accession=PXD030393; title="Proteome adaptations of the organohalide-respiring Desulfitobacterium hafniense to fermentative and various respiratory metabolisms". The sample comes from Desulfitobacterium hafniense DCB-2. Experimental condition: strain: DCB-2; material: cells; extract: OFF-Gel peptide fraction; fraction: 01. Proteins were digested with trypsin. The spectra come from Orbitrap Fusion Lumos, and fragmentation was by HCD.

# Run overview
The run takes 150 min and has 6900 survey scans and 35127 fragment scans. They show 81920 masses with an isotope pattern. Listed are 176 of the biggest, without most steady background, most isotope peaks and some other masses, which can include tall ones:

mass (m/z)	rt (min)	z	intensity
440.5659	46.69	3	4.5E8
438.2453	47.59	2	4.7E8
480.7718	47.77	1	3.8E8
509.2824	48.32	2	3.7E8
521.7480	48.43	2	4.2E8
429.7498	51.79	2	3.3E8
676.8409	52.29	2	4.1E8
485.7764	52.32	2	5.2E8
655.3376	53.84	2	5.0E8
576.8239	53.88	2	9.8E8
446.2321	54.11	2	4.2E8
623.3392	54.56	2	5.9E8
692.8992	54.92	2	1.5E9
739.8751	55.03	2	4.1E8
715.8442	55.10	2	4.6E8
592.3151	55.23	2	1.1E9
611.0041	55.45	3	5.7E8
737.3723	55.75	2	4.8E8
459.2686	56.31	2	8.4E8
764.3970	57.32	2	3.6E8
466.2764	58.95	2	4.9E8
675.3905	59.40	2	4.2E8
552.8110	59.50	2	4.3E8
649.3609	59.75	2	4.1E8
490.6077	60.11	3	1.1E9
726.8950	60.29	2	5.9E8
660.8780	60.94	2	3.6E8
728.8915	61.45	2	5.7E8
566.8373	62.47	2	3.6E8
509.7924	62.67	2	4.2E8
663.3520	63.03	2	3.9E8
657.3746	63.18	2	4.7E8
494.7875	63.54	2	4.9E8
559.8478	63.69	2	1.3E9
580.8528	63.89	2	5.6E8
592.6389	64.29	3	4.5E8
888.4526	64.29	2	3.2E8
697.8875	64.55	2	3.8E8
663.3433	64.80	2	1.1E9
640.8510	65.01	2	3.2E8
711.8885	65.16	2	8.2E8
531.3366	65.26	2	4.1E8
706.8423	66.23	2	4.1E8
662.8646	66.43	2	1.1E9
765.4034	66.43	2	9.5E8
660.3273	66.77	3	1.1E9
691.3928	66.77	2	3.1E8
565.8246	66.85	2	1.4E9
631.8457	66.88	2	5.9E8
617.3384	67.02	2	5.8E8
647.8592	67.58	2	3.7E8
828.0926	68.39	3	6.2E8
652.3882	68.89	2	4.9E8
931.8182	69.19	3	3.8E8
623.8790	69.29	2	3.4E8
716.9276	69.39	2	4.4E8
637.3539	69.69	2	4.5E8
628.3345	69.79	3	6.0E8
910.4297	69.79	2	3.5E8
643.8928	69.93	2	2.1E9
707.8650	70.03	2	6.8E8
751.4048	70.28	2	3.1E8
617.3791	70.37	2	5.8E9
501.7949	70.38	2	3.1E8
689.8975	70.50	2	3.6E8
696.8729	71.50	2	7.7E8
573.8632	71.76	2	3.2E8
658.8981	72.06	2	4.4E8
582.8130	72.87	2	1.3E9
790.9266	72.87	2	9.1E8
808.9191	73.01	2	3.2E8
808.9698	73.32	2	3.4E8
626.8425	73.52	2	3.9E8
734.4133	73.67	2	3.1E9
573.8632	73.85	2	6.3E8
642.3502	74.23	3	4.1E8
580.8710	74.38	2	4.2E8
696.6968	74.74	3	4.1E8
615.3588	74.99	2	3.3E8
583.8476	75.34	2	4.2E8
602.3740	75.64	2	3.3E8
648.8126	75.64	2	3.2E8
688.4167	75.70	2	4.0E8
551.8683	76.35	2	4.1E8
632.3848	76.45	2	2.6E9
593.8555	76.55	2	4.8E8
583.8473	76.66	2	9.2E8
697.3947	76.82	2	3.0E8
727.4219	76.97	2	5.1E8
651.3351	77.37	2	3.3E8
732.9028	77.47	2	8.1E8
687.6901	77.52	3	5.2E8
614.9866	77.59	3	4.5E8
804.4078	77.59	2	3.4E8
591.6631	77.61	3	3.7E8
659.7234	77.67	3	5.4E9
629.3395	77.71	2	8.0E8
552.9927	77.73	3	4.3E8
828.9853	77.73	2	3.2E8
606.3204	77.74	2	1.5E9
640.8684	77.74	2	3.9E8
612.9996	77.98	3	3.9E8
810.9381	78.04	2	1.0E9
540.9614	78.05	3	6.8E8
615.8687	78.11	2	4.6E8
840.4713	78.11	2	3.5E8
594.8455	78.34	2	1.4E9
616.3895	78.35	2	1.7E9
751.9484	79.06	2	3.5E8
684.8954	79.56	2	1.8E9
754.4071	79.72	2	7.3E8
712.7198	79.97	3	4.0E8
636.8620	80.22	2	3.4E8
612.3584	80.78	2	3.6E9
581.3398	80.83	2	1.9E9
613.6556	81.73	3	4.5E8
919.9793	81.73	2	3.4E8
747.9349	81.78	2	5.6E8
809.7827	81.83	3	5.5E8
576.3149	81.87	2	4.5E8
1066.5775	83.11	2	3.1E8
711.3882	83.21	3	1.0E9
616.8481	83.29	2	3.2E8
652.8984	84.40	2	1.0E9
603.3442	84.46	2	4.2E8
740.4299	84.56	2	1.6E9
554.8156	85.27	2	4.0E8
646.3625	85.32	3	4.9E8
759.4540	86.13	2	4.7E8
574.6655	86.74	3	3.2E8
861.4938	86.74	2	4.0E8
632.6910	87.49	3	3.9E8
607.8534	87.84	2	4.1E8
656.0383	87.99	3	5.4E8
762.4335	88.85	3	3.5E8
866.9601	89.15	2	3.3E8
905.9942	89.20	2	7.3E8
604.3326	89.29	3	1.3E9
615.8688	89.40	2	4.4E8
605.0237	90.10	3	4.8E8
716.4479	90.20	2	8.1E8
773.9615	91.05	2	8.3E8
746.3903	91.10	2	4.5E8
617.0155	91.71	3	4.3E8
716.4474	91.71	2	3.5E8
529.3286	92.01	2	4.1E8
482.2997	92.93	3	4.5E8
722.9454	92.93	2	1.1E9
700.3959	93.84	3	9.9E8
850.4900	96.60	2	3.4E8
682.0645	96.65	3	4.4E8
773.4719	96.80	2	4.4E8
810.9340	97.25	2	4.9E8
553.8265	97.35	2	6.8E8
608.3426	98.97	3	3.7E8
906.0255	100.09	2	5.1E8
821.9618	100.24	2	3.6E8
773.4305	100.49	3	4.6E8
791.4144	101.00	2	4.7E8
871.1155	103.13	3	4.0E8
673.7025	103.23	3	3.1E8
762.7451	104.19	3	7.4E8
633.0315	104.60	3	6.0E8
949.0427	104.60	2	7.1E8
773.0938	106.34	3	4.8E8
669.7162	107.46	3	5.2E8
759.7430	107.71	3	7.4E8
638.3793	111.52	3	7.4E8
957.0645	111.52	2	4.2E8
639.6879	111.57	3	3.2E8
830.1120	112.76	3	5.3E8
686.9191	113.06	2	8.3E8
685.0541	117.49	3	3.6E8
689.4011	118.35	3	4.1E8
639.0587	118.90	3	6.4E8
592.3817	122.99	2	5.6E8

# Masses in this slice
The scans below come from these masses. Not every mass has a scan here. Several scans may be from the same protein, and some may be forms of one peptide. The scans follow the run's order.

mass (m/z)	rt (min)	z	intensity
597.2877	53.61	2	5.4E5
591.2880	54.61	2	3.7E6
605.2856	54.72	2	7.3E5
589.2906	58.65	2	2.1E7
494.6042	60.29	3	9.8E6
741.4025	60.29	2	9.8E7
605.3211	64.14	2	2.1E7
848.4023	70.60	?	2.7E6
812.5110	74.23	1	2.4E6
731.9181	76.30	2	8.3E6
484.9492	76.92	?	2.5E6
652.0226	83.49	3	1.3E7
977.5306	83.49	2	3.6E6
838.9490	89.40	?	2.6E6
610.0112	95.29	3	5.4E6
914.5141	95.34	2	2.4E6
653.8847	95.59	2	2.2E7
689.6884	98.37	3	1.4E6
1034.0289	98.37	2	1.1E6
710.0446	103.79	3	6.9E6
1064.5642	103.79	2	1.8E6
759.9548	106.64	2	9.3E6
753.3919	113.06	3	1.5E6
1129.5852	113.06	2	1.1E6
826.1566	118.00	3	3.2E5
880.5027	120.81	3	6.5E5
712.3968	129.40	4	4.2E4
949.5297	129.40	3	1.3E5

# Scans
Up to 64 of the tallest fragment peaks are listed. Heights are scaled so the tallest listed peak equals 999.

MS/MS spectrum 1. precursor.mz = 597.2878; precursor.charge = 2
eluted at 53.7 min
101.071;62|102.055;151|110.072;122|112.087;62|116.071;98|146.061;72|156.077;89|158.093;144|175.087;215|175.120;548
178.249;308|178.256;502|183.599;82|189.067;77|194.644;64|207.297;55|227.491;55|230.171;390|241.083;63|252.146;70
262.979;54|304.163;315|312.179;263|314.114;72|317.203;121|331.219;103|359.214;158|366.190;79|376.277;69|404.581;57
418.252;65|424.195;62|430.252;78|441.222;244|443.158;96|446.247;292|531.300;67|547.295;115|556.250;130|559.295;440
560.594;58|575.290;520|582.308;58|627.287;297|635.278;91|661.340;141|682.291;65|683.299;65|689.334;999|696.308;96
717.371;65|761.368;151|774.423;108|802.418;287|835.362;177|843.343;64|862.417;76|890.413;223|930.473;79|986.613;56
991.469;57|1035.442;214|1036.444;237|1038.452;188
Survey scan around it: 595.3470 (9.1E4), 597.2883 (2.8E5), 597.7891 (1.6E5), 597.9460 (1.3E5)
What each peak is: 175.120 = y1, 304.163 = y2, 635.278 = y4, 835.362 = y6, 359.214 = b1, 430.252 = b2, 559.295 = b3, 761.368 = b4, 890.413 = b5, 158.093 = y1-NH3, 331.219 = a1, 531.300 = a3, 862.417 = a5, 102.055 = immonium E, 112.087 = immonium R-NH3, 230.171 = whole tag
Match: (+229.16)-EAEW(+15.99)EER
Certainty: fairly confident
Not ruled out: none found
Source protein: Arsenate reductase and related (Dhaf_2269, B8FST9)

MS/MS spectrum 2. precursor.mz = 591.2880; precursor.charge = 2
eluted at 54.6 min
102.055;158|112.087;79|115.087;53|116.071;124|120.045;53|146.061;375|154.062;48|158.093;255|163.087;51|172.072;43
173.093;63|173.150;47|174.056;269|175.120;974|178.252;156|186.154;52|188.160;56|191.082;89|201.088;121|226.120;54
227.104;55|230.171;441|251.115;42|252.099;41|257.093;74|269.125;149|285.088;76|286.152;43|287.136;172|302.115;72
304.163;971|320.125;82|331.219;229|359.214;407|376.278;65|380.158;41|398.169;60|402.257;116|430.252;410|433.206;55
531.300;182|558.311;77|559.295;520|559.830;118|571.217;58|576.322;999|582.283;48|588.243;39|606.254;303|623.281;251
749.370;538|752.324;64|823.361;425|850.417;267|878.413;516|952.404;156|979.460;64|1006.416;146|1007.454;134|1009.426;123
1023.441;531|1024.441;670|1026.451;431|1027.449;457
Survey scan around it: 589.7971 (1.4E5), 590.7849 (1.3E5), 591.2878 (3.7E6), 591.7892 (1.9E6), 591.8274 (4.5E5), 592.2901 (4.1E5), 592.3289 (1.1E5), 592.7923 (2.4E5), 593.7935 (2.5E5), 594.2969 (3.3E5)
Against scan 1, the neutral mass is about 12.00 Da lighter. Shared peaks include scan 1's b1, b2, b3, y1 and y2. Moved by the same mass: that scan's b4 to 749.370, b5 to 878.413, y4 to 623.281, y6 to 823.361.
What each peak is: 175.120 = y1, 304.163 = y2, 433.206 = y3, 623.281 = y4, 752.324 = y5, 823.361 = y6, 359.214 = b1, 430.252 = b2, 559.295 = b3, 749.370 = b4, 878.413 = b5, 1007.454 = b6, 158.093 = y1-NH3, 286.152 = y2-H2O, 287.136 = y2-NH3, 606.254 = y4-NH3, 331.219 = a1, 402.257 = a2, 531.300 = a3, 850.417 = a5, 979.460 = a6, 582.283 = precursor-H2O++, 173.093 = int(AE-CO), 201.088 = int(AE), 302.115 = int(EW(+3.99)-H2O), 320.125 = int(EW(+3.99)), 102.055 = immonium E, 112.087 = immonium R-NH3, 230.171 = whole tag
Match: (+229.16)-EAEW(+3.99)EER
Certainty: fairly confident
Not ruled out: none found
Source protein: Arsenate reductase and related (Dhaf_2269, B8FST9)

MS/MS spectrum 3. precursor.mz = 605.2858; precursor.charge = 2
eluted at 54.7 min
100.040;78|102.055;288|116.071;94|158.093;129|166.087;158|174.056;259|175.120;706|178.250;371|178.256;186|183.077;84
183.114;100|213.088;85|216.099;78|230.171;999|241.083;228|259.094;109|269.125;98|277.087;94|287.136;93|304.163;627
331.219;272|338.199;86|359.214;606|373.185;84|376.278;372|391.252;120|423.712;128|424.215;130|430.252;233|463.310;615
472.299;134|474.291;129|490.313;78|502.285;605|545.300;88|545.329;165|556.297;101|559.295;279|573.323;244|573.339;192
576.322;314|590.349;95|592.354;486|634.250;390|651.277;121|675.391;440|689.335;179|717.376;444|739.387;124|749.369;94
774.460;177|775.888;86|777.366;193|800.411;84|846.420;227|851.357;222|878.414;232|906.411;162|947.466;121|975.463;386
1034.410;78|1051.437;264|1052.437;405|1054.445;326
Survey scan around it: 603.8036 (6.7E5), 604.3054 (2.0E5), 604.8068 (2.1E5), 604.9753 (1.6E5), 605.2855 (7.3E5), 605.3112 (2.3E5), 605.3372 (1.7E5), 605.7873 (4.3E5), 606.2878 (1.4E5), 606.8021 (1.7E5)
Against scan 1, the neutral mass is about 16.00 Da heavier. The peaks in common include that scan's b1, b2, b3, y1 and y2. Moved by the same mass: scan 1's b4 to 777.366, b5 to 906.411, y4 to 651.277, y6 to 851.357.
What each peak is: 175.120 = y1, 304.163 = y2, 651.277 = y4, 851.357 = y6, 359.214 = b1, 430.252 = b2, 559.295 = b3, 777.366 = b4, 906.411 = b5, 158.093 = y1-NH3, 287.136 = y2-NH3, 634.250 = y4-NH3, 331.219 = a1, 749.369 = a4, 878.414 = a5, 102.055 = immonium E, 230.171 = whole tag
Match: (+229.16)-EAEW(+31.99)EER
Certainty: fairly confident
Not ruled out: none found
Source protein: Arsenate reductase and related (Dhaf_2269, B8FST9)

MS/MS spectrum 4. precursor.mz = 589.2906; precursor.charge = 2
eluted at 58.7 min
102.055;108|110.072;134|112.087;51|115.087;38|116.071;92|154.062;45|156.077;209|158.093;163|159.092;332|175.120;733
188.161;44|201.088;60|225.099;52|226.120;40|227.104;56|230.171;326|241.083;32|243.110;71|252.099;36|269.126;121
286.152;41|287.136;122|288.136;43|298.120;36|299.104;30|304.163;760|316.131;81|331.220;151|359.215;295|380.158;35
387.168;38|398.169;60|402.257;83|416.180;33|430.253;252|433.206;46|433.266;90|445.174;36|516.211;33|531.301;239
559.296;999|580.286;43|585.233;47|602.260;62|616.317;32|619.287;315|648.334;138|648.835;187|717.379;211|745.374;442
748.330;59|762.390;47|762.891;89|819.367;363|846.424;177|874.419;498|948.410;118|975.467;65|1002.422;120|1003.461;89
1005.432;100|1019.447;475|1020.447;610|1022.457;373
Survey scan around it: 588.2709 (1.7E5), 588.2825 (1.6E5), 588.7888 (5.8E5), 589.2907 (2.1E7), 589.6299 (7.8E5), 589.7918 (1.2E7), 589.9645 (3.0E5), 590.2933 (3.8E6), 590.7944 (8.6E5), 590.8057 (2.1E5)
Against scan 2, this peptide measures about 3.99 Da lighter. Shared peaks include scan 2's b1, b2, b3, y1, y2 and y3. Moved by the same mass: scan 2's b4 to 745.374, b5 to 874.419, b6 to 1003.461, y4 to 619.287, y5 to 748.330.
What each peak is: 175.120 = y1, 304.163 = y2, 433.206 = y3, 619.287 = y4, 748.330 = y5, 819.367 = y6, 359.215 = b1, 430.253 = b2, 559.296 = b3, 745.374 = b4, 874.419 = b5, 1003.461 = b6, 158.093 = y1-NH3, 286.152 = y2-H2O, 287.136 = y2-NH3, 416.180 = y3-NH3, 602.260 = y4-NH3, 331.220 = a1, 402.257 = a2, 531.301 = a3, 717.379 = a4, 846.424 = a5, 975.467 = a6, 580.286 = precursor-H2O++, 201.088 = int(AE), 288.136 = int(EW-CO), 298.120 = int(EW-H2O), 316.131 = int(EW), 387.168 = int(AEW), 445.174 = int(EWE), 516.211 = int(AEWE), 102.055 = immonium E, 112.087 = immonium R-NH3, 159.092 = immonium W, 230.171 = whole tag
Match: (+229.16)-EAEWEER
Certainty: confident
Not ruled out: none found
Source protein: Arsenate reductase and related (Dhaf_2269, B8FST9)

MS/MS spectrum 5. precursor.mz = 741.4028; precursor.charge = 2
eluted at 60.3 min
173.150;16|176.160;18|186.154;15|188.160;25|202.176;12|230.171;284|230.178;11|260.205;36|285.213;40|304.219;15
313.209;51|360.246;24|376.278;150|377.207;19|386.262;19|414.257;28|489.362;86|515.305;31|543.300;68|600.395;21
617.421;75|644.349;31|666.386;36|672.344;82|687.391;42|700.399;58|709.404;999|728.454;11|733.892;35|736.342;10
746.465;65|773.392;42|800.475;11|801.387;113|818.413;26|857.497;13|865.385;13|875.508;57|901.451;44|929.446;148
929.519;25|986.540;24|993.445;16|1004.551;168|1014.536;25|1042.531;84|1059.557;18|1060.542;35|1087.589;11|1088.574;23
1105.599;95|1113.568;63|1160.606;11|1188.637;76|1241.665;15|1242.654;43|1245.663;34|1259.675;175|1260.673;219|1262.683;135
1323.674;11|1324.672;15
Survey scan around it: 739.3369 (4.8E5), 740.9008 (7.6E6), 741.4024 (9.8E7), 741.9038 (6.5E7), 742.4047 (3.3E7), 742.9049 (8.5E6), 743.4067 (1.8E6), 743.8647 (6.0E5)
What each peak is: 376.278 = y1, 489.362 = y2, 617.421 = y3, 746.465 = y4, 875.508 = y5, 1004.551 = y6, 1105.599 = y7, 377.207 = b1, 736.342 = b4, 865.385 = b5, 993.445 = b6, 600.395 = y3-NH3, 728.454 = y4-H2O, 857.497 = y5-H2O, 986.540 = y6-H2O, 1087.589 = y7-H2O, 1088.574 = y7-NH3, 414.257 = b2-CH4SO, 543.300 = b3-CH4SO, 672.344 = b4-CH4SO, 801.387 = b5-CH4SO, 929.446 = b6-CH4SO, 1042.531 = b7-CH4SO, 709.404 = precursor-CH4SO++, 230.171 = whole tag
Match: (+229.16)-M(+15.99)TEEEQLK(+229.16)
Certainty: confident
Not ruled out: none found
Source protein: Arsenate reductase and related (Dhaf_2269, B8FST9)

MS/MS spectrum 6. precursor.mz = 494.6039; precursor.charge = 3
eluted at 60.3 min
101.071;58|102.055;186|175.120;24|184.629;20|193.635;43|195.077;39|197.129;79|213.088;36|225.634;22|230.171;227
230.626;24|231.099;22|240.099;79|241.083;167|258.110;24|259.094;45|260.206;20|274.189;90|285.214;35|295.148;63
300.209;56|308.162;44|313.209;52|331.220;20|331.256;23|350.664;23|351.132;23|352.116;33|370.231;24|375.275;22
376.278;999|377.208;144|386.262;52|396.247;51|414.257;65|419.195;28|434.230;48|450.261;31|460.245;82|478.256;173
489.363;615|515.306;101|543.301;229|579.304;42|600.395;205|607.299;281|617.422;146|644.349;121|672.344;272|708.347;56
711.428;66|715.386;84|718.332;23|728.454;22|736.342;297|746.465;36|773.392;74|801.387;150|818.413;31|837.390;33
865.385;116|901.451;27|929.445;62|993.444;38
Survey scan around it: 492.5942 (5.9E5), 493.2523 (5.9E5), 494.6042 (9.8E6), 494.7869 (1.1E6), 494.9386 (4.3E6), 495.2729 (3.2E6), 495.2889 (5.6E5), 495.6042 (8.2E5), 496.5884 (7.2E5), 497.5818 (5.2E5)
Same neutral mass as scan 5, in a different charge state and at about the same time. Recurring here: that scan's b1, b4, b5, b6, y1, y2, y3 and y4.
What each peak is: 376.278 = y1, 489.363 = y2, 617.422 = y3, 746.465 = y4, 377.208 = b1, 478.256 = b2, 607.299 = b3, 736.342 = b4, 865.385 = b5, 993.444 = b6, 600.395 = y3-NH3, 728.454 = y4-H2O, 414.257 = b2-CH4SO, 460.245 = b2-H2O, 543.301 = b3-CH4SO, 672.344 = b4-CH4SO, 718.332 = b4-H2O, 801.387 = b5-CH4SO, 929.445 = b6-CH4SO, 450.261 = a2, 579.304 = a3, 708.347 = a4, 837.390 = a5, 213.088 = int(TE-H2O), 231.099 = int(TE), 240.099 = int(EQ-H2O), 241.083 = int(EE-H2O), 258.110 = int(EQ), 259.094 = int(EE), 101.071 = immonium Q, 102.055 = immonium E, 230.171 = whole tag
Match: (+229.16)-M(+15.99)TEEEQLK(+229.16)
Certainty: confident
Not ruled out: none found
Source protein: Arsenate reductase and related (Dhaf_2269, B8FST9)

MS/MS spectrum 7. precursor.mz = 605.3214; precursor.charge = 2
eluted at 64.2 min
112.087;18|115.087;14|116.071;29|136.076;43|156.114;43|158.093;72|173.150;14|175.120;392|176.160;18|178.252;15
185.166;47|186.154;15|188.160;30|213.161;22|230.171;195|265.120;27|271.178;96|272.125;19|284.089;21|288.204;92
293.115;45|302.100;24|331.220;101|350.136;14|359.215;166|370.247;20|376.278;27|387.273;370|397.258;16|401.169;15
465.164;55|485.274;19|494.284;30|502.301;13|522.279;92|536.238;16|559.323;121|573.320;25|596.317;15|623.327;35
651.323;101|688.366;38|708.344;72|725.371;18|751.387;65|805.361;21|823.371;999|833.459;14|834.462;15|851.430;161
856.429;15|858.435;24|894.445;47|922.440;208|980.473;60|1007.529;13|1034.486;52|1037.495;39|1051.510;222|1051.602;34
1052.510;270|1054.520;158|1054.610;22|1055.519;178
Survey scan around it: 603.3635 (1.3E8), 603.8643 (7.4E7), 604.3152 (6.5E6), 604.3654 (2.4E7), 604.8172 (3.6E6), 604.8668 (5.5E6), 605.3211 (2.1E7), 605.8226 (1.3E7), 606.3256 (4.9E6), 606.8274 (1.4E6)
What each peak is: 175.120 = y1, 288.204 = y2, 387.273 = y3, 502.301 = y4, 559.323 = y5, 688.366 = y6, 851.430 = y7, 359.215 = b1, 522.279 = b2, 651.323 = b3, 708.344 = b4, 823.371 = b5, 922.440 = b6, 158.093 = y1-NH3, 271.178 = y2-NH3, 370.247 = y3-NH3, 485.274 = y4-NH3, 805.361 = b5-H2O, 331.220 = a1, 494.284 = a2, 623.327 = a3, 894.445 = a6, 596.317 = precursor-H2O++, 185.166 = int(VI-CO), 213.161 = int(VI), 265.120 = int(YE-CO), 272.125 = int(GDV), 284.089 = int(EGD-H2O), 293.115 = int(YE), 302.100 = int(EGD), 350.136 = int(YEG), 401.169 = int(EGDV), 465.164 = int(YEGD), 112.087 = immonium R-NH3, 136.076 = immonium Y, 230.171 = whole tag
Match: (+229.16)-EYEGDVIR
Certainty: confident
Not ruled out: none found
Source protein: 2-isopropylmalate synthase (leuA, Q24PE3)

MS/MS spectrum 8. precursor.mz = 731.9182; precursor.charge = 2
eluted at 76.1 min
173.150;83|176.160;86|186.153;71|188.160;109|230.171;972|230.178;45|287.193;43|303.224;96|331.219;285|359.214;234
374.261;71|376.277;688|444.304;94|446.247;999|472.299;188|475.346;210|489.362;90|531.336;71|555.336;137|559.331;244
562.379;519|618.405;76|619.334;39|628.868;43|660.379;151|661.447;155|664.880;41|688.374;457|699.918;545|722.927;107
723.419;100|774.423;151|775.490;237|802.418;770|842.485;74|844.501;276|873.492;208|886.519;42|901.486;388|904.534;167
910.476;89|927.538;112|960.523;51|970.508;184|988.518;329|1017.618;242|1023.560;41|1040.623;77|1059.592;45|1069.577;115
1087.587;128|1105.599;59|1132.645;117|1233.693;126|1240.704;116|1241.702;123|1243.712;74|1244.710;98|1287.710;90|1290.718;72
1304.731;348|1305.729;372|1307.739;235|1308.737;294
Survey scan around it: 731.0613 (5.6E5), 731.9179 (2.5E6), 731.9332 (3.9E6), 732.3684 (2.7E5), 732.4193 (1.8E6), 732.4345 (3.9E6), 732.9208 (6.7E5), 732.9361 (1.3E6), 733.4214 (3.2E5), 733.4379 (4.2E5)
What each peak is: 376.277 = y1, 489.362 = y2, 618.405 = y3, 844.501 = y5, 359.214 = b1, 472.299 = b2, 619.334 = b3, 927.538 = y6-CH4SO, 1040.623 = y7-CH4SO, 1087.587 = y7-NH3, 555.336 = b3-CH4SO, 910.476 = b6-CH4SO, 1023.560 = b7-CH4SO, 331.219 = a1, 444.304 = a2, 699.918 = precursor-CH4SO++, 230.171 = whole tag
Match: (+229.16)-ELM(+15.99)PEEIK(+229.16)
Certainty: confident
Not ruled out: none found
Source protein: 2-isopropylmalate synthase (leuA, Q24PE3)
Likely co-fragmented peptide: (+229.16)-TDLENVSVK(+229.16) (2+, m/z 731.93): 446.247 = b2, 475.346 = y2, 559.331 = b3, 562.379 = y3, 661.447 = y4, 688.374 = b4, 775.490 = y5, 802.418 = b5, 901.486 = b6, 904.534 = y6, 988.518 = b7, 1017.618 = y7, 1132.645 = y8

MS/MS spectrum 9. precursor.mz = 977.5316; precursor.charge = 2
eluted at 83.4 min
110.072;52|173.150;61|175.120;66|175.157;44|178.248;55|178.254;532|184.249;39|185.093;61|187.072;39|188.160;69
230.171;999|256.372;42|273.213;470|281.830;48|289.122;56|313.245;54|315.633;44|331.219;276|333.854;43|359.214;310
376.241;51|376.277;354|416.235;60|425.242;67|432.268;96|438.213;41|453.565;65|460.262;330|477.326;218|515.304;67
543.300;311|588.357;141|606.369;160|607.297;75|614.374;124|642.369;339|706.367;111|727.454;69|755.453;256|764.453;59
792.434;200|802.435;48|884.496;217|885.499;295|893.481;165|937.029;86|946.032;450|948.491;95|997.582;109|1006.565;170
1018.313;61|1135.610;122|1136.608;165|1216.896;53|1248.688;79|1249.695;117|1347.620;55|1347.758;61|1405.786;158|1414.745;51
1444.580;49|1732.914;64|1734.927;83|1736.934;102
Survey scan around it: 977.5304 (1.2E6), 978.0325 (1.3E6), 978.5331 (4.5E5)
What each peak is: 376.277 = y1, 477.326 = y2, 606.369 = y3, 792.434 = y5, 893.481 = y6, 1006.565 = y7, 1135.610 = y8, 1248.688 = y9, 1347.758 = y10, 359.214 = b1, 460.262 = b2, 607.297 = b3, 706.367 = b4, 948.491 = b6, 588.357 = y3-H2O, 543.300 = b3-CH4SO, 642.369 = b4-CH4SO, 755.453 = b5-CH4SO, 884.496 = b6-CH4SO, 997.582 = b7-CH4SO, 331.219 = a1, 432.268 = a2, 230.171 = whole tag, 1136.608 = y8 iso1, 1249.695 = y9 iso1
Match: (+229.16)-ETM(+15.99)VIELTGEETK(+229.16)
Certainty: confident
Not ruled out: none found
Source protein: Acetolactate synthase small subunit (Dhaf_3616, B8FQU6)

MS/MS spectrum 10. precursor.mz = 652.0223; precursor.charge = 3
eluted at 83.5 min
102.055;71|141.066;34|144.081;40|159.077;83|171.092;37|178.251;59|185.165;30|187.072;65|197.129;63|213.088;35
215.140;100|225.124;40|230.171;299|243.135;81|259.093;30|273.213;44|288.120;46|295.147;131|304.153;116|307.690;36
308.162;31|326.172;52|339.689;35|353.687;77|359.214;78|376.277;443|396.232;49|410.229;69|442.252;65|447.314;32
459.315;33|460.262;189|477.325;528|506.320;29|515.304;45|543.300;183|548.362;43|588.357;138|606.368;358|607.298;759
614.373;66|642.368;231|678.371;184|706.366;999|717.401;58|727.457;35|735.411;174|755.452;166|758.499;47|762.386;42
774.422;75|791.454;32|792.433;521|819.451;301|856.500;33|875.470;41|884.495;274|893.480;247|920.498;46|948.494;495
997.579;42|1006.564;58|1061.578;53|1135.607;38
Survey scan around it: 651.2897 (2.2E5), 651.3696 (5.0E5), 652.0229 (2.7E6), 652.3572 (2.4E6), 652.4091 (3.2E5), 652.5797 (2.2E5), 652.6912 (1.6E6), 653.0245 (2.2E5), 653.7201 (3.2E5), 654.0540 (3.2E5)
The same neutral mass as scan 9, at another charge and at about the same time. Shared peaks include that scan's b6, y1, y2, y3, y5, y6, y7 and y8.
What each peak is: 376.277 = y1, 477.325 = y2, 606.368 = y3, 735.411 = y4, 792.433 = y5, 893.480 = y6, 1006.564 = y7, 1135.607 = y8, 359.214 = b1, 460.262 = b2, 607.298 = b3, 706.366 = b4, 819.451 = b5, 948.494 = b6, 1061.578 = b7, 459.315 = y2-H2O, 588.357 = y3-H2O, 717.401 = y4-H2O, 774.422 = y5-H2O, 875.470 = y6-H2O, 442.252 = b2-H2O, 543.300 = b3-CH4SO, 642.368 = b4-CH4SO, 755.452 = b5-CH4SO, 884.495 = b6-CH4SO, 997.579 = b7-CH4SO, 678.371 = a4, 791.454 = a5, 920.498 = a6, 141.066 = int(TG-H2O), 159.077 = int(TG), 187.072 = int(GE), 197.129 = int(LT-H2O), 215.140 = int(LT), 225.124 = int(IE-H2O), 243.135 = int(IE), 259.093 = int(EE), 288.120 = int(TGE), 102.055 = immonium E, 230.171 = whole tag
Match: (+229.16)-ETM(+15.99)VIELTGEETK(+229.16)
Certainty: confident
Not ruled out: none found
Source protein: Acetolactate synthase small subunit (Dhaf_3616, B8FQU6)

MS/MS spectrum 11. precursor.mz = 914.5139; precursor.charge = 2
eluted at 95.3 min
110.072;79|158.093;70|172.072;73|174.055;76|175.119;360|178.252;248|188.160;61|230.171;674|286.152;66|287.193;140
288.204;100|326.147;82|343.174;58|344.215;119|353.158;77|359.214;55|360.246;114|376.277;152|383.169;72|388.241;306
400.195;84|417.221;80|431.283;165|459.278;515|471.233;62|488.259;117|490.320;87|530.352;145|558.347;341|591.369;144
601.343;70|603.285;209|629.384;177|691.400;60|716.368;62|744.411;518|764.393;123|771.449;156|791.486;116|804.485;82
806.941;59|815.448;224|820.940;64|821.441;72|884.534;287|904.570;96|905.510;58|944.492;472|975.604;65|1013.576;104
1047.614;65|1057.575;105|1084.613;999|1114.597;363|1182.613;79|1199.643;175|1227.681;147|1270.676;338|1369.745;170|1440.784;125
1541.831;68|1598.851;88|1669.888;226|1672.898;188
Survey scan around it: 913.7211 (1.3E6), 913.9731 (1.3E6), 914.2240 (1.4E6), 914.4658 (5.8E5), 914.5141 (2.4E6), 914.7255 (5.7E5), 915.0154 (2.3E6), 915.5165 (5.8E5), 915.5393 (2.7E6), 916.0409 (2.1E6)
What each peak is: 175.119 = y1, 417.221 = y4, 488.259 = y5, 601.343 = y6, 771.449 = y8, 884.534 = y9, 1013.576 = y10, 1084.613 = y11, 1199.643 = y12, 1270.676 = y13, 1369.745 = y14, 1440.784 = y15, 1541.831 = y16, 287.193 = b1, 388.241 = b2, 459.278 = b3, 558.347 = b4, 629.384 = b5, 744.411 = b6, 815.448 = b7, 944.492 = b8, 1057.575 = b9, 1114.597 = b10, 1227.681 = b11, 158.093 = y1-NH3, 286.152 = y2-NH3, 343.174 = y3-NH3, 400.195 = y4-NH3, 471.233 = y5-NH3, 1182.613 = y12-NH3, 360.246 = a2, 431.283 = a3, 530.352 = a4, 905.510 = precursor-H2O++, 230.171 = whole tag
Match: (+229.16)-GTAVADAELGLLAGGQR
Certainty: confident
Not ruled out: none found
Source protein: 2-isopropylmalate synthase (leuA, Q24PE3)

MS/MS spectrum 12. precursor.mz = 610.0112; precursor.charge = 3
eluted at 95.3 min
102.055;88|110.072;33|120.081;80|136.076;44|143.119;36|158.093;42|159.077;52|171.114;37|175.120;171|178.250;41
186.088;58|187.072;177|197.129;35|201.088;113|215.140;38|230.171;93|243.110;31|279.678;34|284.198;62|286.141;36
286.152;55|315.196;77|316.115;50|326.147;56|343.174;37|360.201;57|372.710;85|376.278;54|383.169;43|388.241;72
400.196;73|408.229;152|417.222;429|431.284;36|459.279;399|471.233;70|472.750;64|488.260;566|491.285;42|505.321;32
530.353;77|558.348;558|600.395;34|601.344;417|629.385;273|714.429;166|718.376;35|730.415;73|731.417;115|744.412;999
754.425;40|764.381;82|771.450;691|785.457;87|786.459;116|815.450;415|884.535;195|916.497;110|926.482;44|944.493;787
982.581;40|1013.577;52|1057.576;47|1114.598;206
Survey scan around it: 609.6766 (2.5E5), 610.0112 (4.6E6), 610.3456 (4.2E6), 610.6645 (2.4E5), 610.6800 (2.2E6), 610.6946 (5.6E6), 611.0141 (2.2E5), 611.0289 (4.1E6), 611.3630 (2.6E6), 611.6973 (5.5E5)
The same neutral mass as scan 11, in a different charge state and at about the same time. Shared peaks include that scan's b10, y1, y4, y5, y6, y8, y9 and y10.
What each peak is: 175.120 = y1, 360.201 = y3, 417.222 = y4, 488.260 = y5, 601.344 = y6, 714.429 = y7, 771.450 = y8, 884.535 = y9, 1013.577 = y10, 388.241 = b2, 459.279 = b3, 558.348 = b4, 629.385 = b5, 744.412 = b6, 815.450 = b7, 944.493 = b8, 1057.576 = b9, 1114.598 = b10, 158.093 = y1-NH3, 286.152 = y2-NH3, 343.174 = y3-NH3, 400.196 = y4-NH3, 471.233 = y5-NH3, 754.425 = y8-NH3, 926.482 = b8-H2O, 431.284 = a3, 530.353 = a4, 916.497 = a8, 143.119 = int(AV-CO), 159.077 = int(AD-CO), 171.114 = int(AV), 186.088 = int(GQ), 187.072 = int(AD), 201.088 = int(AE), 243.110 = int(GGQ), 284.198 = int(LGL), 286.141 = int(VAD), 316.115 = int(DAE), 102.055 = immonium E, 230.171 = whole tag
Match: (+229.16)-GTAVADAELGLLAGGQR
Certainty: confident
Not ruled out: none found
Source protein: 2-isopropylmalate synthase (leuA, Q24PE3)

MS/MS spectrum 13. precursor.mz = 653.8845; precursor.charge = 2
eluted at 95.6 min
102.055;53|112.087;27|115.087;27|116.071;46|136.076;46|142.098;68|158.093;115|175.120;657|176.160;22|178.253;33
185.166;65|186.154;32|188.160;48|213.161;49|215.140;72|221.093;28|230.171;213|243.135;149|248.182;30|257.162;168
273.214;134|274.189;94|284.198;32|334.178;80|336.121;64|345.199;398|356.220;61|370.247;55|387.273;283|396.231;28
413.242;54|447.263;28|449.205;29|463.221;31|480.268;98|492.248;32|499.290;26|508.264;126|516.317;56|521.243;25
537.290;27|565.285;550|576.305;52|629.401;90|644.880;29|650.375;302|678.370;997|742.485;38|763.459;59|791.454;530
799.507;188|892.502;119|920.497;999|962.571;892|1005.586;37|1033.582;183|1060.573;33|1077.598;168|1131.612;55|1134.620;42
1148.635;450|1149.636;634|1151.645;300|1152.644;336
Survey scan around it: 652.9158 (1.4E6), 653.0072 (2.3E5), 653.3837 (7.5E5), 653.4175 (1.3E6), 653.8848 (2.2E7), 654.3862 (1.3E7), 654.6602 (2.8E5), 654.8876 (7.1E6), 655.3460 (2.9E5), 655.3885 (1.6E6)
What each peak is: 175.120 = y1, 274.189 = y2, 387.273 = y3, 516.317 = y4, 629.401 = y5, 742.485 = y6, 799.507 = y7, 962.571 = y8, 345.199 = b1, 508.264 = b2, 565.285 = b3, 678.370 = b4, 791.454 = b5, 920.497 = b6, 1033.582 = b7, 158.093 = y1-NH3, 257.162 = y2-NH3, 370.247 = y3-NH3, 499.290 = y4-NH3, 480.268 = a2, 537.290 = a3, 650.375 = a4, 763.459 = a5, 892.502 = a6, 1005.586 = a7, 644.880 = precursor-H2O++, 185.166 = int(IV-CO), 213.161 = int(IV), 215.140 = int(IE-CO), 221.093 = int(YG), 243.135 = int(IE), 284.198 = int(GII), 334.178 = int(YGI), 356.220 = int(IIE), 413.242 = int(GIIE), 447.263 = int(YGII), 102.055 = immonium E, 112.087 = immonium R-NH3, 136.076 = immonium Y, 230.171 = whole tag
Match: (+229.16)-DYGIIEIVR
Certainty: confident
Not ruled out: none found
Source protein: Acetolactate synthase small subunit (Dhaf_3616, B8FQU6)

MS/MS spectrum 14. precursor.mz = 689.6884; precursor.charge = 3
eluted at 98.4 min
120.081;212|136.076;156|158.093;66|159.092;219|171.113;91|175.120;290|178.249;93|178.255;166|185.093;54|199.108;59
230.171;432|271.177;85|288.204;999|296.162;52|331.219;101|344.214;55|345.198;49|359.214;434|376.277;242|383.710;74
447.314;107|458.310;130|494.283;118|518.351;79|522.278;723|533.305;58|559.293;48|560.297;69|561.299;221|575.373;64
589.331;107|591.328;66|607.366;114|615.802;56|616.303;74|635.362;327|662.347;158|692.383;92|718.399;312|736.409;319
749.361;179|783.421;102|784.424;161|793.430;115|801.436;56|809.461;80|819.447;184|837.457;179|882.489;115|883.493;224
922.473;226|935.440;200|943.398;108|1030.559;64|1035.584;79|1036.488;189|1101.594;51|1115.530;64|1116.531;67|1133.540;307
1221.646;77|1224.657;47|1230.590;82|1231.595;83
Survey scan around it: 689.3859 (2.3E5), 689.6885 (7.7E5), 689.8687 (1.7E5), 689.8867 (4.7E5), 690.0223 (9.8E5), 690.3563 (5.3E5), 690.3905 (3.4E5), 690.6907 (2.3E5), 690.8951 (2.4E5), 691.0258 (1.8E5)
What each peak is: 175.120 = y1, 288.204 = y2, 589.331 = y5, 749.361 = y6, 935.440 = y7, 1036.488 = y8, 1133.540 = y9, 1230.590 = y10, 615.802 = y10++, 359.214 = b1, 522.278 = b2, 635.362 = b3, 736.409 = b4, 837.457 = b5, 158.093 = y1-NH3, 271.177 = y2-NH3, 1115.530 = y9-H2O, 718.399 = b4-H2O, 819.447 = b5-H2O, 331.219 = a1, 494.283 = a2, 607.366 = a3, 809.461 = a5, 171.113 = int(TP-CO), 199.108 = int(TP), 296.162 = int(TPP), 136.076 = immonium Y, 159.092 = immonium W, 230.171 = whole tag, 616.303 = y10++ iso1, 1116.531 = y9-H2O iso1, 1231.595 = y10 iso1
Match: (+229.16)-EYITTPPTWC(+57.02)SVDLR
Certainty: confident
Not ruled out: none found
Source protein: 2-isopropylmalate synthase (leuA, Q24PE3)

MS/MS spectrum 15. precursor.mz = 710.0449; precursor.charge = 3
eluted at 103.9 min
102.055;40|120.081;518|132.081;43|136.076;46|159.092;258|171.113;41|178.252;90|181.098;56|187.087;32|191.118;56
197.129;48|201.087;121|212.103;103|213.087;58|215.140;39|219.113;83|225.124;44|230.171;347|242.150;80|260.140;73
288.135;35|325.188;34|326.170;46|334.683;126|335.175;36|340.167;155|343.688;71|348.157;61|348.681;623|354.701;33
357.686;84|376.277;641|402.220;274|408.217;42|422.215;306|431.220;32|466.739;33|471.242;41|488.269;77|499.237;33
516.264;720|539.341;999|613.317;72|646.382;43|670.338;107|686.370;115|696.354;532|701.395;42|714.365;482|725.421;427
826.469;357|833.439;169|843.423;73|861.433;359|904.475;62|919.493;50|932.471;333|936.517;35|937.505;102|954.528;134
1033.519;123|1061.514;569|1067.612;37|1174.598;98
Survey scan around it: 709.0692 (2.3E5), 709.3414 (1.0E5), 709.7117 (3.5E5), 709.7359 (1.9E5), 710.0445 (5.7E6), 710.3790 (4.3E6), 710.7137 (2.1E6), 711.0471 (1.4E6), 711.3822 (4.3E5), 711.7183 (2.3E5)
What each peak is: 376.277 = y1, 539.341 = y2, 725.421 = y3, 826.469 = y4, 954.528 = y5, 1067.612 = y6, 402.220 = b2, 516.264 = b3, 613.317 = b4, 714.365 = b5, 861.433 = b6, 932.471 = b7, 1061.514 = b8, 1174.598 = b9, 354.701 = y3-NH3++, 936.517 = y5-H2O, 937.505 = y5-NH3, 499.237 = b3-NH3, 696.354 = b5-H2O, 843.423 = b6-H2O, 488.269 = a3, 686.370 = a5, 833.439 = a6, 904.475 = a7, 1033.519 = a8, 191.118 = int(FA-CO), 201.087 = int(AE), 212.103 = int(NP), 219.113 = int(FA), 242.150 = int(LQ), 260.140 = int(TW-CO), 288.135 = int(TW), 348.157 = int(FAE), 102.055 = immonium E, 120.081 = immonium F, 136.076 = immonium Y, 159.092 = immonium W, 230.171 = whole tag
Match: (+229.16)-GDNPTFAELQTWYK(+229.16)
Certainty: confident
Not ruled out: none found
Source protein: Arsenate reductase and related (Dhaf_2269, B8FST9)

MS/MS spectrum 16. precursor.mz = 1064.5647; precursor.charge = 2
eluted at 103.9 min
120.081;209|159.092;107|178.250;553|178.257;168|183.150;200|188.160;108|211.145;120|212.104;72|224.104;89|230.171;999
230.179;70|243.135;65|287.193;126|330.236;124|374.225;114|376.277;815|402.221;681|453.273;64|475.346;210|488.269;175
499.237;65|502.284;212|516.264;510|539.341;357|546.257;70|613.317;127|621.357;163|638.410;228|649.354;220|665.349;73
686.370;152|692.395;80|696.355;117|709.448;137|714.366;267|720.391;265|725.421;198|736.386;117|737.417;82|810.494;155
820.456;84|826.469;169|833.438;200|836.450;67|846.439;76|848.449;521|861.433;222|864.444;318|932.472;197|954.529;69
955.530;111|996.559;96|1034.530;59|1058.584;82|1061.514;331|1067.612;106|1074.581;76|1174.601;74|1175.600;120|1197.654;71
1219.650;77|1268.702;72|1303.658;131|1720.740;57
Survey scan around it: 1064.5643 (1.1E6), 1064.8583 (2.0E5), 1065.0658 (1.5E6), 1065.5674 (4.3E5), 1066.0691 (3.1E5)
The same neutral mass as scan 15, at another charge and at about the same time. The peaks in common include that scan's b8, b9, y1, y2, y3, y4, y5 and y6.
What each peak is: 376.277 = y1, 539.341 = y2, 725.421 = y3, 826.469 = y4, 954.529 = y5, 1067.612 = y6, 287.193 = b1, 402.221 = b2, 516.264 = b3, 613.317 = b4, 714.366 = b5, 861.433 = b6, 932.472 = b7, 1061.514 = b8, 1174.601 = b9, 499.237 = b3-NH3, 696.355 = b5-H2O, 374.225 = a2, 488.269 = a3, 686.370 = a5, 833.438 = a6, 212.104 = int(NP), 243.135 = int(EL), 546.257 = int(PTFAE), 120.081 = immonium F, 159.092 = immonium W, 230.171 = whole tag
Match: (+229.16)-GDNPTFAELQTWYK(+229.16)
Certainty: confident
Not ruled out: none found
Source protein: Arsenate reductase and related (Dhaf_2269, B8FST9)

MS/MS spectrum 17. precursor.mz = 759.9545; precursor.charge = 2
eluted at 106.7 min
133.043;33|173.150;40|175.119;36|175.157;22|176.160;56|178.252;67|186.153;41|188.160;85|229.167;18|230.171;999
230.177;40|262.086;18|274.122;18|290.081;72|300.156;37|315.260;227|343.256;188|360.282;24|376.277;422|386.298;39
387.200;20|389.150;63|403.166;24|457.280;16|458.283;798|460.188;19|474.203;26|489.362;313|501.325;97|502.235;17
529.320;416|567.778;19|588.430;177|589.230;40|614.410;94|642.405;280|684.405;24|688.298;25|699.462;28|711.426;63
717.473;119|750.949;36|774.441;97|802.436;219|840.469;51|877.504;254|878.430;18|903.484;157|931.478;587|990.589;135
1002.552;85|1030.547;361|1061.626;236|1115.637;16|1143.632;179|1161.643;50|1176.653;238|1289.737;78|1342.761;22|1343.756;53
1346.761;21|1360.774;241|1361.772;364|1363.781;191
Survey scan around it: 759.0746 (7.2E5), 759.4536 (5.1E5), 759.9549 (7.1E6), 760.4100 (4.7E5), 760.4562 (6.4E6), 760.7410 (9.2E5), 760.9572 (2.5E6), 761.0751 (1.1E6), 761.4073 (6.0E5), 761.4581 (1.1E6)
What each peak is: 376.277 = y1, 489.362 = y2, 588.430 = y3, 717.473 = y4, 877.504 = y5, 990.589 = y6, 1061.626 = y7, 1176.653 = y8, 343.256 = b1, 458.283 = b2, 529.320 = b3, 642.405 = b4, 802.436 = b5, 931.478 = b6, 1030.547 = b7, 1143.632 = b8, 699.462 = y4-H2O, 315.260 = a1, 501.325 = a3, 614.410 = a4, 774.441 = a5, 903.484 = a6, 1002.552 = a7, 1115.637 = a8, 750.949 = precursor-H2O++, 262.086 = int(C(+57.02)E-CO), 274.122 = int(LC(+57.02)), 290.081 = int(C(+57.02)E), 300.156 = int(DAL), 389.150 = int(C(+57.02)EV), 403.166 = int(LC(+57.02)E), 460.188 = int(DALC(+57.02)), 474.203 = int(ALC(+57.02)E), 502.235 = int(LC(+57.02)EV), 133.043 = immonium C(cam), 230.171 = whole tag
Match: (+229.16)-IDALC(+57.02)EVLK(+229.16)
Certainty: confident
Not ruled out: none found
Source protein: Acetolactate synthase small subunit (Dhaf_3616, B8FQU6)

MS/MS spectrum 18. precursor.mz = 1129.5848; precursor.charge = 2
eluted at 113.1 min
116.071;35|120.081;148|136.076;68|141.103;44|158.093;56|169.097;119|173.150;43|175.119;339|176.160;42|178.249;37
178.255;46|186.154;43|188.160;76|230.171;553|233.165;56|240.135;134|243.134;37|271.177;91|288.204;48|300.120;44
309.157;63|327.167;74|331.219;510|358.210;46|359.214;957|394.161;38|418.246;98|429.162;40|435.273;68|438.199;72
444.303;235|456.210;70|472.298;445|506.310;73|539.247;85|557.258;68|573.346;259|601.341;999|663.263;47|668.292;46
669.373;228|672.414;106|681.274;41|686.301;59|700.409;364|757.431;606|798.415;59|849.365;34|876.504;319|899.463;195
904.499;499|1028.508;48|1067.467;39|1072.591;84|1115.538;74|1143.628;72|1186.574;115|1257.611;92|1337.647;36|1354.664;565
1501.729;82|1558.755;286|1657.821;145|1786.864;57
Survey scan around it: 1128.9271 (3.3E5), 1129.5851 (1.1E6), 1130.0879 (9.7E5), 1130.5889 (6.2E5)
What each peak is: 175.119 = y1, 288.204 = y2, 435.273 = y3, 506.310 = y4, 669.373 = y5, 798.415 = y6, 899.463 = y7, 1028.508 = y8, 1115.538 = y9, 1186.574 = y10, 1257.611 = y11, 1354.664 = y12, 1501.729 = y13, 1558.755 = y14, 1657.821 = y15, 1786.864 = y16, 359.214 = b1, 472.298 = b2, 601.341 = b3, 700.409 = b4, 757.431 = b5, 904.499 = b6, 1072.591 = b8, 1143.628 = b9, 158.093 = y1-NH3, 271.177 = y2-NH3, 418.246 = y3-NH3, 1337.647 = y12-NH3, 331.219 = a1, 444.303 = a2, 573.346 = a3, 672.414 = a4, 876.504 = a6, 141.103 = int(PA-CO), 169.097 = int(PA), 240.135 = int(PAA), 243.134 = int(IE), 327.167 = int(PAAS), 394.161 = int(TEY), 456.210 = int(PAASE), 557.258 = int(PAASET), 120.081 = immonium F, 136.076 = immonium Y, 230.171 = whole tag
Match: (+229.16)-EIEVGFPAASETEYAFLR
Certainty: confident
Not ruled out: none found
Source protein: 2-isopropylmalate synthase (leuA, Q24PE3)

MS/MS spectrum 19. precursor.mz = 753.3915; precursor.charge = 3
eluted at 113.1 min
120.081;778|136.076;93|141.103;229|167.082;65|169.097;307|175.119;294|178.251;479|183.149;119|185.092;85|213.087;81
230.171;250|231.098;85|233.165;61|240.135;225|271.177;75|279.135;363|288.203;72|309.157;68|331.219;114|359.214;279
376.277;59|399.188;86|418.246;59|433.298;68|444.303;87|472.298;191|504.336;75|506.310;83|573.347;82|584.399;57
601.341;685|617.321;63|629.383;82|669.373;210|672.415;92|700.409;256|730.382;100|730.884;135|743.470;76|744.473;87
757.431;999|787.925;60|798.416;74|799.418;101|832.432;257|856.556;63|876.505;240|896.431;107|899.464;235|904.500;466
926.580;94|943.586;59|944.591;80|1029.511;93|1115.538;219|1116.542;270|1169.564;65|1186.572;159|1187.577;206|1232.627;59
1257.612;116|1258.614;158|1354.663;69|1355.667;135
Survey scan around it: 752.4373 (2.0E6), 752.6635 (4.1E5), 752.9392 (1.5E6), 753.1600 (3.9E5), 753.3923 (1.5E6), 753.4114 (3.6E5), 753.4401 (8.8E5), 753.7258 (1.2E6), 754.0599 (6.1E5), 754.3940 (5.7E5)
The same neutral mass as scan 18, at another charge and at about the same time. Shared peaks include that scan's y4, y5, y6, y7, y9, y10, y11 and y12.
What each peak is: 175.119 = y1, 288.203 = y2, 506.310 = y4, 669.373 = y5, 798.416 = y6, 899.464 = y7, 1115.538 = y9, 1186.572 = y10, 1257.612 = y11, 1354.663 = y12, 359.214 = b1, 472.298 = b2, 601.341 = b3, 700.409 = b4, 757.431 = b5, 904.500 = b6, 271.177 = y2-NH3, 418.246 = y3-NH3, 331.219 = a1, 444.303 = a2, 573.347 = a3, 672.415 = a4, 876.505 = a6, 141.103 = int(PA-CO), 169.097 = int(PA), 213.087 = int(ET-H2O), 231.098 = int(ET), 240.135 = int(PAA), 120.081 = immonium F, 136.076 = immonium Y, 230.171 = whole tag, 1116.542 = y9 iso1, 1187.577 = y10 iso1, 1258.614 = y11 iso1
Match: (+229.16)-EIEVGFPAASETEYAFLR
Certainty: confident
Not ruled out: none found
Source protein: 2-isopropylmalate synthase (leuA, Q24PE3)

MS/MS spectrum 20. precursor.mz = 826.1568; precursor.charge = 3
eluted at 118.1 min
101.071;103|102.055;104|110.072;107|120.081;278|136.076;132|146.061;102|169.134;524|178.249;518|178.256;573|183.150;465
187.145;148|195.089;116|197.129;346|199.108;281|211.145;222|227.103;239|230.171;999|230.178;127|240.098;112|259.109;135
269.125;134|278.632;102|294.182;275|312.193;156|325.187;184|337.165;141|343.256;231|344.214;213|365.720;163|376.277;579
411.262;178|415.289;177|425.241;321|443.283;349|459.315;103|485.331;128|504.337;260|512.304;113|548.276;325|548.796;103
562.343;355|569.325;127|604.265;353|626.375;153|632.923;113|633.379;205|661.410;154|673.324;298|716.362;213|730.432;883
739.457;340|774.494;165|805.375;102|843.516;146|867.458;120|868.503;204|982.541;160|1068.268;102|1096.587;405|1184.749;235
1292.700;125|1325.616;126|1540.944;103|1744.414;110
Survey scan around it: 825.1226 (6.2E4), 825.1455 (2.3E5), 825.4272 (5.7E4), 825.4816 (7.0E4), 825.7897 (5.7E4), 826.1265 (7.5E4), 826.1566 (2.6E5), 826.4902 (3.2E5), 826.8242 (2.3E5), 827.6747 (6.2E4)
What each peak is: 376.277 = y1, 562.343 = y3, 661.410 = y4, 774.494 = y5, 1184.749 = y9, 343.256 = b1, 626.375 = b4, 739.457 = b5, 868.503 = b6, 982.541 = b7, 1096.587 = b8, 1292.700 = b10, 294.182 = int(PVP), 312.193 = int(PTL), 411.262 = int(VPTL), 102.055 = immonium E, 230.171 = whole tag
Match: (+229.16)-LPEGLENNPVPTLVLVGEK(+229.16)
Certainty: confident
Not ruled out: none found
Source protein: Alpha/beta hydrolase fold protein (Dhaf_1270, B8G1B2)

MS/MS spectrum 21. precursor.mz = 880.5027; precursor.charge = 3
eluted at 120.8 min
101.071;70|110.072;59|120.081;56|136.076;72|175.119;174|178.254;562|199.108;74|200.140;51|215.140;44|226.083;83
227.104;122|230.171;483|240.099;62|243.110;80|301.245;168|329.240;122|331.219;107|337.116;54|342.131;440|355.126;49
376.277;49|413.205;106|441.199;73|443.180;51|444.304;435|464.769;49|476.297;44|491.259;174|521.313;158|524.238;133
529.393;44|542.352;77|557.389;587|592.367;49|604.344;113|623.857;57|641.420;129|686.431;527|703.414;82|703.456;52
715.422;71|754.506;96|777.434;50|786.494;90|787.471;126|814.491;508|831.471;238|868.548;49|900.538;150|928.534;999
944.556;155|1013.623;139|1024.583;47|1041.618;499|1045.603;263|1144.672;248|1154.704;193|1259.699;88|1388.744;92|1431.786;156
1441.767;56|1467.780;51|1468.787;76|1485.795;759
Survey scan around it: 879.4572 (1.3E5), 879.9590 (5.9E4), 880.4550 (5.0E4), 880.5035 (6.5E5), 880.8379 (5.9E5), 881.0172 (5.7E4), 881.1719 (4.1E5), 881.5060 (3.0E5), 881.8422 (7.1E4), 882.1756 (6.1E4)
What each peak is: 175.119 = y1, 491.259 = y4, 604.344 = y5, 703.414 = y6, 831.471 = y7, 944.556 = y8, 1045.603 = y9, 1144.672 = y10, 1259.699 = y11, 1388.744 = y12, 1485.795 = y13, 331.219 = b1, 444.304 = b2, 557.389 = b3, 686.431 = b4, 814.491 = b5, 928.534 = b6, 1041.618 = b7, 1154.704 = b8, 1467.780 = y13-H2O, 1024.583 = b7-NH3, 529.393 = a3, 786.494 = a5, 900.538 = a6, 1013.623 = a7, 199.108 = int(PE-CO), 215.140 = int(TI), 227.104 = int(PE), 243.110 = int(QN), 342.131 = int(PED), 441.199 = int(PEDV), 101.071 = immonium Q, 230.171 = whole tag, 1468.787 = y13-H2O iso1
Match: (+229.16)-TLIEQNLIPEDVTIQVLTQSR
Certainty: confident
Not ruled out: none found
Source protein: 2-isopropylmalate synthase (leuA, Q24PE3)

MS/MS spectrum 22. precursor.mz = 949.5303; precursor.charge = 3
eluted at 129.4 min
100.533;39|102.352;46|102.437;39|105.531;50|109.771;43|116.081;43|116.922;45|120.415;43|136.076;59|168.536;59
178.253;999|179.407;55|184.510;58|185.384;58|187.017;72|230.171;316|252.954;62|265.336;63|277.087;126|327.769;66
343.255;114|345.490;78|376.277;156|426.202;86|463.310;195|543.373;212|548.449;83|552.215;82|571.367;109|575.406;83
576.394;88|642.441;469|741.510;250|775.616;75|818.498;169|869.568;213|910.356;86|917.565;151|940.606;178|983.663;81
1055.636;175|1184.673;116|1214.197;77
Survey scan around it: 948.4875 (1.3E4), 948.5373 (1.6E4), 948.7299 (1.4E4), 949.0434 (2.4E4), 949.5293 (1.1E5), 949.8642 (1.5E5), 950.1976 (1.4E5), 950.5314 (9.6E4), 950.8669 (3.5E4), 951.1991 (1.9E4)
What each peak is: 376.277 = y1, 463.310 = y2, 576.394 = y3, 818.498 = y5, 917.565 = y6, 343.255 = b1, 543.373 = b3, 642.441 = b4, 741.510 = b5, 869.568 = b6, 940.606 = b7, 1055.636 = b8, 1184.673 = b9, 277.087 = int(EM(+15.99)), 230.171 = whole tag
Match: (+229.16)-ITVVVQADEM(+15.99)ELEQVVNQLSK(+229.16)
Certainty: confident
Not ruled out: none found
Source protein: Acetolactate synthase small subunit (Dhaf_3616, B8FQU6)

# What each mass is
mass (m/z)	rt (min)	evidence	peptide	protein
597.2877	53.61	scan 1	(+229.16)-EAEW(+15.99)EER	Arsenate reductase and related (B8FST9)
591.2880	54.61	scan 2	(+229.16)-EAEW(+3.99)EER	Arsenate reductase and related (B8FST9)
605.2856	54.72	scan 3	(+229.16)-EAEW(+31.99)EER	Arsenate reductase and related (B8FST9)
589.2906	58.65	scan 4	(+229.16)-EAEWEER	Arsenate reductase and related (B8FST9)
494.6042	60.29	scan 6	(+229.16)-M(+15.99)TEEEQLK(+229.16)	Arsenate reductase and related (B8FST9)
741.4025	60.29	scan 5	(+229.16)-M(+15.99)TEEEQLK(+229.16)	Arsenate reductase and related (B8FST9)
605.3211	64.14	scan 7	(+229.16)-EYEGDVIR	leuA
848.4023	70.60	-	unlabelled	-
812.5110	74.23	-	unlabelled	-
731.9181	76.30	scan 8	(+229.16)-ELM(+15.99)PEEIK(+229.16)	leuA
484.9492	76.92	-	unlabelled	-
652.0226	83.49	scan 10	(+229.16)-ETM(+15.99)VIELTGEETK(+229.16)	Acetolactate synthase small subunit (B8FQU6)
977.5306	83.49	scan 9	(+229.16)-ETM(+15.99)VIELTGEETK(+229.16)	Acetolactate synthase small subunit (B8FQU6)
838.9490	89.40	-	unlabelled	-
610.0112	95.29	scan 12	(+229.16)-GTAVADAELGLLAGGQR	leuA
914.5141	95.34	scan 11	(+229.16)-GTAVADAELGLLAGGQR	leuA
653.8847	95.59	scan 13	(+229.16)-DYGIIEIVR	Acetolactate synthase small subunit (B8FQU6)
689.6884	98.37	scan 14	(+229.16)-EYITTPPTWC(+57.02)SVDLR	leuA
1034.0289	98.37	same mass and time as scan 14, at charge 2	(+229.16)-EYITTPPTWC(+57.02)SVDLR	leuA
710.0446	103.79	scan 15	(+229.16)-GDNPTFAELQTWYK(+229.16)	Arsenate reductase and related (B8FST9)
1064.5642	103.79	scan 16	(+229.16)-GDNPTFAELQTWYK(+229.16)	Arsenate reductase and related (B8FST9)
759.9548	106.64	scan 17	(+229.16)-IDALC(+57.02)EVLK(+229.16)	Acetolactate synthase small subunit (B8FQU6)
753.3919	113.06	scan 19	(+229.16)-EIEVGFPAASETEYAFLR	leuA
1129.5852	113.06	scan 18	(+229.16)-EIEVGFPAASETEYAFLR	leuA
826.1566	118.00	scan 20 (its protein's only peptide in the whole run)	(+229.16)-LPEGLENNPVPTLVLVGEK(+229.16)	Alpha/beta hydrolase fold protein (B8G1B2) (rests on one peptide)
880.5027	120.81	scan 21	(+229.16)-TLIEQNLIPEDVTIQVLTQSR	leuA
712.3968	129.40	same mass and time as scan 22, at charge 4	(+229.16)-ITVVVQADEM(+15.99)ELEQVVNQLSK(+229.16)	Acetolactate synthase small subunit (B8FQU6)
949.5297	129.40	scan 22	(+229.16)-ITVVVQADEM(+15.99)ELEQVVNQLSK(+229.16)	Acetolactate synthase small subunit (B8FQU6)

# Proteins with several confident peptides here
- Scans 1, 2, 3, 4, 5, 6, 15 and 16: 3 peptides of Arsenate reductase and related (Dhaf_2269, B8FST9). These scans cover residues 33-46, 75-82 and 108-114 of its 118 residues.
- Scans 7, 8, 11, 12, 14, 18, 19 and 21: 6 peptides of 2-isopropylmalate synthase (leuA, Q24PE3). These scans cover residues 25-39, 68-106, 249-265, 371-378 and 422-429 of its 557 residues.
- Scans 9, 10, 13, 17 and 22: 4 peptides of Acetolactate synthase small subunit (Dhaf_3616, B8FQU6). These scans cover residues 46-66 and 118-148 of its 164 residues.